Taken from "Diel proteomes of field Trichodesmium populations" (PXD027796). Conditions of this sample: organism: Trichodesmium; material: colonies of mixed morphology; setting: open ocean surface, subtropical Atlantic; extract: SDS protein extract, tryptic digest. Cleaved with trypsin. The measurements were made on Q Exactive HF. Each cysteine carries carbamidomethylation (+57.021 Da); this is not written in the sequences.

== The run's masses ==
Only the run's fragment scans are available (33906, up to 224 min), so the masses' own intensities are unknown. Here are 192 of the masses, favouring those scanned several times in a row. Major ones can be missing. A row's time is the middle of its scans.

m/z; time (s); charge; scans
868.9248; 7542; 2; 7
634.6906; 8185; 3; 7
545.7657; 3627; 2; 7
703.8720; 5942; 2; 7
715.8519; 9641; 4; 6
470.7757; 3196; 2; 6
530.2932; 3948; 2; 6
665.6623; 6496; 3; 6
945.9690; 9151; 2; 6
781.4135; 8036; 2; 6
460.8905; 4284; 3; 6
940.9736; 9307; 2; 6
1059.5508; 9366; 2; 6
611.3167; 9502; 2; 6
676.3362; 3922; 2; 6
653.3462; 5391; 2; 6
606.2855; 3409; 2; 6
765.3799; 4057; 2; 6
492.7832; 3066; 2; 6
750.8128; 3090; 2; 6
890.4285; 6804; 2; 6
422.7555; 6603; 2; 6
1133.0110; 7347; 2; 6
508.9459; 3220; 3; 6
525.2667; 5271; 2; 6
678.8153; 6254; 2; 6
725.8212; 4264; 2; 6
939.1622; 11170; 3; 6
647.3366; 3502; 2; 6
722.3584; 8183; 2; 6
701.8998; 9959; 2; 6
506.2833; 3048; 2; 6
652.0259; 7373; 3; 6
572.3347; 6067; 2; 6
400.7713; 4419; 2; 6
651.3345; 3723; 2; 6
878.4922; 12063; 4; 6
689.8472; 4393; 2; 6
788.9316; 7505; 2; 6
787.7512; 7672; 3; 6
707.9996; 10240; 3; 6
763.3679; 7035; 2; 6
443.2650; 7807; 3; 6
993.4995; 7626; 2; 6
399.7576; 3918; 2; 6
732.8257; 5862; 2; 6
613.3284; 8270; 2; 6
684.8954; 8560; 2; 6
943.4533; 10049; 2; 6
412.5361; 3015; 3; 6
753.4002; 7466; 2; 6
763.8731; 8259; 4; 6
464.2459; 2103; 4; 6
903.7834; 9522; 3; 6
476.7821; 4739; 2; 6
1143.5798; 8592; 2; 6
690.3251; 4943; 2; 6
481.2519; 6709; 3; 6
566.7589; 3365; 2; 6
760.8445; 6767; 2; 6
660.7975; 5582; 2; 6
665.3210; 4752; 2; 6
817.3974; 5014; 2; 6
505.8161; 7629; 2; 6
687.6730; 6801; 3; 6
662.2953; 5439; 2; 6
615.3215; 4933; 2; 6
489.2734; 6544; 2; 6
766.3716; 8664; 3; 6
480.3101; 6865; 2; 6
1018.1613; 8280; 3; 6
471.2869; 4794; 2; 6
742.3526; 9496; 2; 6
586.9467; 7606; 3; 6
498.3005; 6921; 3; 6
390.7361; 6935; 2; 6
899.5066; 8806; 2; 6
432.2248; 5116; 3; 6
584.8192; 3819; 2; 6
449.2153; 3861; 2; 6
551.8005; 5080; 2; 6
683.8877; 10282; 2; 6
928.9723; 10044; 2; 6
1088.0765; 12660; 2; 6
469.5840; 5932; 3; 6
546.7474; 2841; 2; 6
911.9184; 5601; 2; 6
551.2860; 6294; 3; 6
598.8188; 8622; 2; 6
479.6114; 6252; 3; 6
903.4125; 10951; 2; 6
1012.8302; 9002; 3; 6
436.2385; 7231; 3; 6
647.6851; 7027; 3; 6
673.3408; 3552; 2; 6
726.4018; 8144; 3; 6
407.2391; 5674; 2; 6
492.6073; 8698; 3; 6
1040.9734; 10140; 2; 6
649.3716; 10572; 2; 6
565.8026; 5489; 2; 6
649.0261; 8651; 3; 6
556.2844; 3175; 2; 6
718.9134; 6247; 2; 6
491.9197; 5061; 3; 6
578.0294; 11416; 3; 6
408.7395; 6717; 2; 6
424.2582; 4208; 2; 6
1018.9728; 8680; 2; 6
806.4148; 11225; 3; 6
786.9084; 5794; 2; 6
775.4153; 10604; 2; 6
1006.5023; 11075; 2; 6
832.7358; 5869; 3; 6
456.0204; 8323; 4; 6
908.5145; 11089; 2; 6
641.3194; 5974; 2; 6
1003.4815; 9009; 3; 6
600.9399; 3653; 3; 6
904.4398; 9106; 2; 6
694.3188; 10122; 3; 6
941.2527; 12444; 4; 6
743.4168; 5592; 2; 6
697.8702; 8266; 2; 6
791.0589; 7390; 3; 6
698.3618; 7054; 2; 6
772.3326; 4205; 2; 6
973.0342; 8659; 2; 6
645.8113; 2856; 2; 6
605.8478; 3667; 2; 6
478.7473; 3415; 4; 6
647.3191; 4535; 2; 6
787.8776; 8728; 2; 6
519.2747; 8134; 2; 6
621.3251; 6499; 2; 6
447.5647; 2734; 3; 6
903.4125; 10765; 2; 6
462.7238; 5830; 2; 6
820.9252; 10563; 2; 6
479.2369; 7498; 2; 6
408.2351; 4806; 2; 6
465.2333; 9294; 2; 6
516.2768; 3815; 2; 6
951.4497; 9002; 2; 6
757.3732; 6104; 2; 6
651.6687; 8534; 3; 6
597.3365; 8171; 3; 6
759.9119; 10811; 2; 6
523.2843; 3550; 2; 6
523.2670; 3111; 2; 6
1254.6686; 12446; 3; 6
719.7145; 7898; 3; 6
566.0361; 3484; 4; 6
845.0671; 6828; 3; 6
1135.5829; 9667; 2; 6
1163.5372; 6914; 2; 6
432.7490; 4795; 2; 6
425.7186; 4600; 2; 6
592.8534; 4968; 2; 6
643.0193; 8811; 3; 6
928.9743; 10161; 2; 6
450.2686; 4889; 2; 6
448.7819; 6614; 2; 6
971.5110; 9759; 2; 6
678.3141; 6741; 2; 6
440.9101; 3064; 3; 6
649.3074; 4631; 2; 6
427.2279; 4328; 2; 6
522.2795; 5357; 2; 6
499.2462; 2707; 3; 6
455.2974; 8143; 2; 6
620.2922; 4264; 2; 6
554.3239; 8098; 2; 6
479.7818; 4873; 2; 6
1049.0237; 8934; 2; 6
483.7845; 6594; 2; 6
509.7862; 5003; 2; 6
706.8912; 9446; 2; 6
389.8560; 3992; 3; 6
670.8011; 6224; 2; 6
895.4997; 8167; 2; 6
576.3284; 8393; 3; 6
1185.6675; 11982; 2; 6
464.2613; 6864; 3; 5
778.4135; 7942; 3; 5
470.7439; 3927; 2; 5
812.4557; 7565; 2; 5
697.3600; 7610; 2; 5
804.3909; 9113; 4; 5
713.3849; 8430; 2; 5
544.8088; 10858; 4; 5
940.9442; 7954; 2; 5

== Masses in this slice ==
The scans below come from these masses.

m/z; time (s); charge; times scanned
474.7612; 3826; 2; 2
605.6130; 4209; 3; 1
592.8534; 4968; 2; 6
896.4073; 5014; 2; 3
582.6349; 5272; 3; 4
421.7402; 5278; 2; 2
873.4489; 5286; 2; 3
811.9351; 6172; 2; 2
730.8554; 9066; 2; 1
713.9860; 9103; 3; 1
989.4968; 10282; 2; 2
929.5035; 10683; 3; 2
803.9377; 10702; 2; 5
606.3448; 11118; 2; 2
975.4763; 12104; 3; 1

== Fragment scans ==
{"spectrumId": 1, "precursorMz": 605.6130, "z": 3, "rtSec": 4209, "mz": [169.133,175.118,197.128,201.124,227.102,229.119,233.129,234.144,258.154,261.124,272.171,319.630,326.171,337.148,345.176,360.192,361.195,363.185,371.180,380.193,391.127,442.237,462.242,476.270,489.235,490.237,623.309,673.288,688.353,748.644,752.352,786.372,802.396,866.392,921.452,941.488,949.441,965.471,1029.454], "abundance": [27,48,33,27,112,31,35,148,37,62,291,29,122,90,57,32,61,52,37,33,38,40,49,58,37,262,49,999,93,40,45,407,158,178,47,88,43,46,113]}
Fragment assignments:
y2 +SK 234.144
y3 +E 363.185
y4 +I 476.270
y5 +M(ox) 623.309
y6 +E 752.352
y7 +N 866.392
y8 +Y 1029.454
b2 +TR 258.154
b6 673.288
b6^2+ 337.148
b7 +L 786.372
b8 +Y 949.441
y3-H2O 345.176
y6-CH4SO 688.353
y7-CH4SO 802.396
DL-CO internal 201.124
DL internal 229.119
M(ox)I internal 261.124
NEM(ox) internal 391.127
Leading candidate: TREGNDLYNEM(ox)IESK (prob. 99%)

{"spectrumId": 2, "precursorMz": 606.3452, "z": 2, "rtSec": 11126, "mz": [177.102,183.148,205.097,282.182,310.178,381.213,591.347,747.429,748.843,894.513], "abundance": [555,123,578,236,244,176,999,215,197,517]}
Fragment assignments:
y2 +YK 310.178
y3 +A 381.213
y5 +PL 591.347
y7 +GV 747.429
y8 +F 894.513
b2 +GF 205.097
a2 177.102
PLA internal 282.182
Leading candidate: GFIFGVPLAYK (prob. 99%)

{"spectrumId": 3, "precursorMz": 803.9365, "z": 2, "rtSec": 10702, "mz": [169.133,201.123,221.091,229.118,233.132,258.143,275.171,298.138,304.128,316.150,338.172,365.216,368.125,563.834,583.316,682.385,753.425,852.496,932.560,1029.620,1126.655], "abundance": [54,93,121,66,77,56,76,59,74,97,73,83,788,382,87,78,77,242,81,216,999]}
Fragment assignments:
y3 +GAK 275.171
y10 932.560
y11 +P 1029.620
y12 +P 1126.655
y12^2+ 563.834
b2 +GY 221.091
b3 +M(ox) 368.125
y2-NH3 201.123
y3-NH3 258.143
b3-CH4SO 304.128
IPPG internal 365.216
Leading candidate: GYM(ox)IPPGLAFVAVGAK (prob. 90%)

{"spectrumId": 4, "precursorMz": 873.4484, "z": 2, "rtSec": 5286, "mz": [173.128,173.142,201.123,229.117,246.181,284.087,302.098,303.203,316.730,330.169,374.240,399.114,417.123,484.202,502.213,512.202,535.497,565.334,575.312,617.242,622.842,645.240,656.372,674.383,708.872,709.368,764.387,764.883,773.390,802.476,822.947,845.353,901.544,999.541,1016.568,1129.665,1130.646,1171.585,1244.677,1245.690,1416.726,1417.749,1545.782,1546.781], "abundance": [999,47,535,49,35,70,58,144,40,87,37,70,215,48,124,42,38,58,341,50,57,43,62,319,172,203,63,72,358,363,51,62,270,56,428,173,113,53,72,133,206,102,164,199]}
Fragment assignments:
y2 +VK 246.181
y3 +G 303.203
y4 +A 374.240
y6 +SN 575.312
y7 +V 674.383
y8 +K 802.476
y9 +V 901.544
y10 +D 1016.568
y11 +I 1129.665
y11^2+ 565.334
y12 +D 1244.677
y12^2+ 622.842
y14 +GD 1416.726
y14^2+ 708.872
y15 +E 1545.782
y15^2+ 773.390
b2 +TV 201.123
b3 +E 330.169
b5 +GD 502.213
b6 +D 617.242
b8 +ID 845.353
b11 +VKV 1171.585
y7-H2O 656.372
y10-NH3 999.541
y15-H2O^2+ 764.387
y15-NH3^2+ 764.883
b5-H2O 484.202
a2 173.128
VE internal 229.117
EGD-H2O internal 284.087
EGD internal 302.098
EGDD internal 417.123
y14^2+ isotope 709.368
y15 isotope 1546.781
Leading candidate: TVEGDDIDVKVSNAGVK (prob. 99%)

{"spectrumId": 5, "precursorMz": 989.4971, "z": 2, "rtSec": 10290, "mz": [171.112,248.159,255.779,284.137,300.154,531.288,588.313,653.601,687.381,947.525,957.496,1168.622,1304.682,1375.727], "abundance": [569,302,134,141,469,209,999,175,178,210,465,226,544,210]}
Fragment assignments:
y2 +TK 248.159
y4 +PW 531.288
y5 +G 588.313
y6 +V 687.381
y8 +FI 947.525
y11 +HGY 1304.682
y12 +A 1375.727
b2 +GL 171.112
b3 +E 300.154
precursor-CH4SO^2+ 957.496
PW internal 284.137
Leading candidate: GLEVGM(ox)AHGYFIVGPWTK (prob. 99%)

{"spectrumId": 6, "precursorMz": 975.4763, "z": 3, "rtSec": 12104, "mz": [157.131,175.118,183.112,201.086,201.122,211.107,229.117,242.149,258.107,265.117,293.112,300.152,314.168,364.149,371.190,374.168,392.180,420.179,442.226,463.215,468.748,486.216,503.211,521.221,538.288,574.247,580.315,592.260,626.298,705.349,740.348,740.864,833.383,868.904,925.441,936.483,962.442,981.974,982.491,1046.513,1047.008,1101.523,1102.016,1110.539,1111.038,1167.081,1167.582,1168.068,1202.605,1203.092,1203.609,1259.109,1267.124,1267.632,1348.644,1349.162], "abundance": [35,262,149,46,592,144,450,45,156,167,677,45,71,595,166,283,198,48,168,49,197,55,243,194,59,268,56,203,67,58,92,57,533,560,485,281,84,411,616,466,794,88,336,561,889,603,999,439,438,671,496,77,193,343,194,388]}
Fragment assignments:
y1 +R 175.118
y4 +YIE 580.315
y7 +AER 936.483
y7^2+ 468.748
y10^2+ +AED 626.298
y12^2+ +VE 740.348
y14^2+ +GE 833.383
y15^2+ +A 868.904
y16^2+ +L 925.441
y17^2+ +L 981.974
y18^2+ +E 1046.513
y19^2+ +Q 1110.539
y20^2+ +L 1167.081
y21^2+ +A 1202.605
y22^2+ +E 1267.124
y23^2+ +Y 1348.644
b2 +EV 229.117
b3 +Y 392.180
b4 +E 521.221
b5 +A 592.260
b6 +L 705.349
b8 +QE 962.442
y19-H2O^2+ 1101.523
y19-NH3^2+ 1102.016
b2-H2O 211.107
b3-H2O 374.168
b4-H2O 503.211
b5-H2O 574.247
a2 201.122
EA internal 201.086
LQ internal 242.149
QE internal 258.107
YE-CO internal 265.117
YE internal 293.112
VEA internal 300.152
EAL internal 314.168
YEA internal 364.149
LQE internal 371.190
EALQ internal 442.226
VYEA internal 463.215
y18^2+ isotope 1047.008
y19^2+ isotope 1111.038
y20^2+ isotope 1167.582
y22^2+ isotope 1267.632
Leading candidate: EVYEALQELLAGEVEAEDAERYIER (prob. 99%)

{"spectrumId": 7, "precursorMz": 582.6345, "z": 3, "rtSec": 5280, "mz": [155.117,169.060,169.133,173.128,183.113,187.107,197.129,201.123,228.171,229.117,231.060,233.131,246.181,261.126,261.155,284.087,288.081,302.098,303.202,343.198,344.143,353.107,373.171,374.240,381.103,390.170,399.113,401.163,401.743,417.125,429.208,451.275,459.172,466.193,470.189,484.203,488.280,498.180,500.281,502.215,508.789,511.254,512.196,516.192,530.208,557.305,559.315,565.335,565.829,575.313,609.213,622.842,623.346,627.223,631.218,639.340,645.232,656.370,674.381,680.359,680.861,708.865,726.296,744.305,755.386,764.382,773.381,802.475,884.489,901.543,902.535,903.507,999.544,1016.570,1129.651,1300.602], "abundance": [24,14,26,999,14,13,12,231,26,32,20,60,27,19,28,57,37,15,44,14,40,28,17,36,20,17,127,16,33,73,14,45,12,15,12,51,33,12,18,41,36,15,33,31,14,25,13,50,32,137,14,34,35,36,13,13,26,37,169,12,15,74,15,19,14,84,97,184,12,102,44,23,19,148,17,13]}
The same neutral mass as scan 4, in a different charge state and at about the same time. Shared peaks include scan 4's y8, y9, y10, y11, y11^2+, y12^2+, y14^2+ and y15^2+.
Fragment assignments:
y2 +VK 246.181
y3 +G 303.202
y4 +A 374.240
y5 +N 488.280
y6 +S 575.313
y7 +V 674.381
y8 +K 802.475
y8^2+ 401.743
y9 +V 901.543
y9^2+ 451.275
y10 +D 1016.570
y10^2+ 508.789
y11 +I 1129.651
y11^2+ 565.335
y12^2+ +D 622.842
y13^2+ +D 680.359
y14^2+ +G 708.865
y15^2+ +E 773.381
b2 +TV 201.123
b5 +EGD 502.215
y2-H2O 228.171
y6-H2O 557.305
y7-H2O 656.370
y10-NH3 999.544
y10-NH3^2+ 500.281
y15-H2O^2+ 764.382
b2-H2O 183.113
b5-H2O 484.203
a2 173.128
VS internal 187.107
VE internal 229.117
DD internal 231.060
EGD-H2O internal 284.087
GDD internal 288.081
EGD internal 302.098
DVK internal 343.198
DDI internal 344.143
VEGD internal 401.163
EGDD internal 417.125
DDID internal 459.172
y12^2+ isotope 623.346
y13^2+ isotope 680.861
Leading candidate: TVEGDDIDVKVSNAGVK (prob. 99%)

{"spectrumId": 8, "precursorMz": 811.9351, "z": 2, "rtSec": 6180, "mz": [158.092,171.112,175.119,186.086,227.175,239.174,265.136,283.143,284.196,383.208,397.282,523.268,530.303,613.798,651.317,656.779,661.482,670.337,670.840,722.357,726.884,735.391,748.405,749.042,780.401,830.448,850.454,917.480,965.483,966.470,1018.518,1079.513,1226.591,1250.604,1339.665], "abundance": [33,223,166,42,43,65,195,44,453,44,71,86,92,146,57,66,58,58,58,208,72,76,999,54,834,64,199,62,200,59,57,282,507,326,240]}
Fragment assignments:
y1 +R 175.119
y4 +GYQ 523.268
y5 +Q 651.317
y6 +A 722.357
y7 +K 850.454
y8 +D 965.483
y9 +N 1079.513
y10 +F 1226.591
y10^2+ 613.798
y11 +L 1339.665
y11^2+ 670.337
y12^2+ +I 726.884
b2 +AV 171.112
b3 +I 284.196
b4 +L 397.282
y1-NH3 158.092
QG internal 186.086
IL internal 227.175
y11^2+ isotope 670.840
Leading candidate: AVILFNDKAQGYQR (prob. 99%)

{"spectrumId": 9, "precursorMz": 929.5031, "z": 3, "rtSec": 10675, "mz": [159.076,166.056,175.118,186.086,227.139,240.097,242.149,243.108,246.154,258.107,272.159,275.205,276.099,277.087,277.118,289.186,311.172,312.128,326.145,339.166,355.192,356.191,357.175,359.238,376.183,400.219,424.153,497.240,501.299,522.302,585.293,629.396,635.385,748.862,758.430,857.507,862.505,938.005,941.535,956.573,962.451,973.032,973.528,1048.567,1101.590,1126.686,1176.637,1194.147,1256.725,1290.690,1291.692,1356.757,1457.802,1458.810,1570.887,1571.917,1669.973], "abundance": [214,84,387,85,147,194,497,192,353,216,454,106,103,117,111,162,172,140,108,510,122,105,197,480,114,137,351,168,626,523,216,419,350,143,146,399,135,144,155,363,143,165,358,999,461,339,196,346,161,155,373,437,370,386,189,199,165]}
Fragment assignments:
y2 +KK 275.205
y4 +PE 501.299
y5 +K 629.396
y6 +E 758.430
y7 +V 857.507
y8 +V 956.573
y10 +AV 1126.686
y12 +TE 1356.757
y13 +T 1457.802
y14 +L 1570.887
y15 +V 1669.973
y18^2+ +AGM(ox) 973.032
y21^2+ +GSI 1101.590
y23^2+ +NA 1194.147
b2 +SA 159.076
b3 +L 272.159
b4 +Q 400.219
b6 +NA 585.293
y4-H2O^2+ 242.149
b5-NH3 497.240
NA internal 186.086
QN internal 243.108
AGM(ox) internal 276.099
LQN internal 356.191
y18^2+ isotope 973.528
y13 isotope 1458.810
Leading candidate: SALQNAGSIAGM(ox)VLTTEAVVVEKPEKK (prob. 99%)
Another precursor seems to contribute: EQVFEM(ox)PTGGAAIM(ox)NQGENLLYLAR, 3+, precursor 928.78. Ions: y1 175.118, y2 246.154, b2 258.107, b3 357.175, y3 359.238, y4 522.302, y5 635.385, y7 862.505, y9 1048.567, y10 1176.637

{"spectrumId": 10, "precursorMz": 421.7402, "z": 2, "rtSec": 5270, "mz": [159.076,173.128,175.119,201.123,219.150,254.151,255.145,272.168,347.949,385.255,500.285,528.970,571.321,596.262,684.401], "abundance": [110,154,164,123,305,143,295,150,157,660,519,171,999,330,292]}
Fragment assignments:
y1 +R 175.119
y2 +P 272.168
y3 +I 385.255
y4 +D 500.285
y5 +A 571.321
y6 +L 684.401
b2 +AS 159.076
y2-NH3 255.145
b3-H2O 254.151
SL-CO internal 173.128
SL internal 201.123
Leading candidate: ASLADIPR (prob. 99%)

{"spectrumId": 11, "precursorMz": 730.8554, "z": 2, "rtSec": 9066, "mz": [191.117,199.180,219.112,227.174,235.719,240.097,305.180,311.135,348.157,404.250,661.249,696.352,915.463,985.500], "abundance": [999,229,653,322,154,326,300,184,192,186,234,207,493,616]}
Fragment assignments:
y3 +GTK 305.180
y4 +V 404.250
y6 +EY 696.352
y9 +AFA 985.500
b2 +AF 219.112
b3 +E 348.157
a2 191.117
Leading candidate: AFEQAFAEYVGTK (prob. 99%)

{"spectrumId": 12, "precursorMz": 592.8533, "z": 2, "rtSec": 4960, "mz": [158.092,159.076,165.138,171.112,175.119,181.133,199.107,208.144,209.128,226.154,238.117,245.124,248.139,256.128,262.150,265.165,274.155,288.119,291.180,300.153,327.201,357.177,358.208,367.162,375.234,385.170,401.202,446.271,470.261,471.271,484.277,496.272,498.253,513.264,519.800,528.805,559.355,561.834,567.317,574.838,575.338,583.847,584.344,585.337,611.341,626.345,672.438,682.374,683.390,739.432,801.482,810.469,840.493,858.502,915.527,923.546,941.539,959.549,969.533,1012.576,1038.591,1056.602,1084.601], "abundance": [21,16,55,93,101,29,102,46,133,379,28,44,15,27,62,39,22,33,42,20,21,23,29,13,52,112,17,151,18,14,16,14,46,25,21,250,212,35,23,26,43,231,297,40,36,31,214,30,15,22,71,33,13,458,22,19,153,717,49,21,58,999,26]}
Fragment assignments:
y1 +R 175.119
y2 +S 262.150
y3 +I 375.234
y4 +A 446.271
y5 +L 559.355
y6 +I 672.438
y7 +E 801.482
y8 +G 858.502
y9 +T 959.549
y10 +P 1056.602
y10^2+ 528.805
b2 +KP 226.154
b3 +T 327.201
b5 +GE 513.264
b6 +I 626.345
b7 +L 739.432
b8 +A 810.469
b9 +I 923.546
y1-NH3 158.092
y2-NH3 245.124
y3-NH3 358.208
y8-H2O 840.493
y9-H2O 941.539
y9-H2O^2+ 471.271
y10-H2O 1038.591
y10-H2O^2+ 519.800
b2-H2O 208.144
b2-NH3 209.128
precursor-H2O^2+ 583.847
precursor-NH3^2+ 584.344
TG internal 159.076
PT-CO internal 171.112
PT internal 199.107
PTG-H2O internal 238.117
PTG internal 256.128
TGE internal 288.119
GEI internal 300.153
PTGE internal 385.170
TGEI internal 401.202
PTGEI internal 498.253
PTGEIL internal 611.341
Leading candidate: KPTGEILAISR (prob. 99%)

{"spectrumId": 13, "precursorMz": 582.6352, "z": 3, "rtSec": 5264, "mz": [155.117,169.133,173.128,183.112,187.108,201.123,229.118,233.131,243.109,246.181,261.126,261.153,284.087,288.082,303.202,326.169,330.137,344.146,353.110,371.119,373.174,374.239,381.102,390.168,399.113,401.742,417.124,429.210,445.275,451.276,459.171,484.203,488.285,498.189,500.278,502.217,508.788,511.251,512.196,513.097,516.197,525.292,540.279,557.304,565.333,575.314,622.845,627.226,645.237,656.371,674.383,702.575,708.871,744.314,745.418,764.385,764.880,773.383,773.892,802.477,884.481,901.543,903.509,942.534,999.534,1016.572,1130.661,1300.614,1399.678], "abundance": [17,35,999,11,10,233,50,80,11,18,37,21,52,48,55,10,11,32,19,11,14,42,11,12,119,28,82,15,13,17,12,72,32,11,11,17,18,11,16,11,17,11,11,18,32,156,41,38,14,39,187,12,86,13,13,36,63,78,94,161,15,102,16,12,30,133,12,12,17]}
The same neutral mass as scan 4, at another charge and at about the same time. Recurring here: scan 4's y7, y8, y9, y10, y11^2+, y12^2+, y14^2+ and y15^2+.
Fragment assignments:
y2 +VK 246.181
y3 +G 303.202
y4 +A 374.239
y5 +N 488.285
y6 +S 575.314
y7 +V 674.383
y8 +K 802.477
y8^2+ 401.742
y9 +V 901.543
y9^2+ 451.276
y10 +D 1016.572
y10^2+ 508.788
y11^2+ +I 565.333
y12^2+ +D 622.845
y14^2+ +GD 708.871
y15^2+ +E 773.383
b2 +TV 201.123
b5 +EGD 502.217
y6-H2O 557.304
y7-H2O 656.371
y10-NH3^2+ 500.278
y15-H2O^2+ 764.385
y15-NH3^2+ 764.880
b2-H2O 183.112
b5-H2O 484.203
a2 173.128
VS internal 187.108
VE internal 229.118
NAG internal 243.109
GDD internal 288.082
DDI internal 344.146
EGDD internal 417.124
DDID internal 459.171
y15^2+ isotope 773.892
Leading candidate: TVEGDDIDVKVSNAGVK (prob. 99%)

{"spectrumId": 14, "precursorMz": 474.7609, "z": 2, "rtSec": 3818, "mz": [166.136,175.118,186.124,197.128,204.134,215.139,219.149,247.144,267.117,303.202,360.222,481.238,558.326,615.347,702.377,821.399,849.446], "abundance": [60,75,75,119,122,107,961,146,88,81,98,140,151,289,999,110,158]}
Fragment assignments:
y2 +GK 204.134
y3 +V 303.202
y4 +G 360.222
y6 +PT 558.326
y7 +G 615.347
y8 +S 702.377
y9 +F 849.446
b2 +VF 247.144
y2-H2O 186.124
a2 219.149
Leading candidate: VFSGPTGVGK (prob. 99%)

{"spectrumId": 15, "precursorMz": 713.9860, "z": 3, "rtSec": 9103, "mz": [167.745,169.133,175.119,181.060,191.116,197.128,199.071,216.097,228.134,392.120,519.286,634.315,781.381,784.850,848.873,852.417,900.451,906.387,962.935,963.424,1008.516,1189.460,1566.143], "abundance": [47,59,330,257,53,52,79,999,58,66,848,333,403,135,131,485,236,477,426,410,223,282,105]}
Fragment assignments:
y1 +R 175.119
y5 519.286
y6 +D 634.315
y7 +F 781.381
y8 +A 852.417
y10 +GV 1008.516
y16^2+ 848.873
y17^2+ +D 906.387
y18^2+ +I 962.935
b2 +SQ 216.097
b11 1189.460
b2-NH3 199.071
GVA internal 228.134
Leading candidate: SQIDESSFTDGVAFDGSSIR + a sodium ion in place of a proton (+21.982 Da) (site open) (prob. 90%)

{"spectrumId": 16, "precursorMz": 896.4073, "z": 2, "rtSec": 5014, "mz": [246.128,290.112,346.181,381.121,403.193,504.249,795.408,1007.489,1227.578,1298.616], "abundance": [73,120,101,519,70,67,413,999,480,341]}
Fragment assignments:
y3 +GNR 346.181
y7 795.408
y9 +PD 1007.489
y9^2+ 504.249
y11 +GY 1227.578
y12 +A 1298.616
b3 +YGC 381.121
Leading candidate: YGCIAGYPDGTYKGNR (prob. 90%)

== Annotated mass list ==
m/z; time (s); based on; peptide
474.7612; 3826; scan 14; VFSGPTGVGK
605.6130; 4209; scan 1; TREGNDLYNEM(ox)IESK
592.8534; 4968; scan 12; KPTGEILAISR
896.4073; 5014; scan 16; YGCIAGYPDGTYKGNR
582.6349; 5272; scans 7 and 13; TVEGDDIDVKVSNAGVK
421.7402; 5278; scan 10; ASLADIPR
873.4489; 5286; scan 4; TVEGDDIDVKVSNAGVK
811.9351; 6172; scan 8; AVILFNDKAQGYQR
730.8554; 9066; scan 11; AFEQAFAEYVGTK
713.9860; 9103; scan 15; SQIDESSFTDGVAFDGSSIR + a sodium ion in place of a proton (+21.982 Da) (site open)
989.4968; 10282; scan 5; GLEVGM(ox)AHGYFIVGPWTK
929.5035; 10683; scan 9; SALQNAGSIAGM(ox)VLTTEAVVVEKPEKK
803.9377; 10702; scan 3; GYM(ox)IPPGLAFVAVGAK
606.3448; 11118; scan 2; GFIFGVPLAYK
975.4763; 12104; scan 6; EVYEALQELLAGEVEAEDAERYIER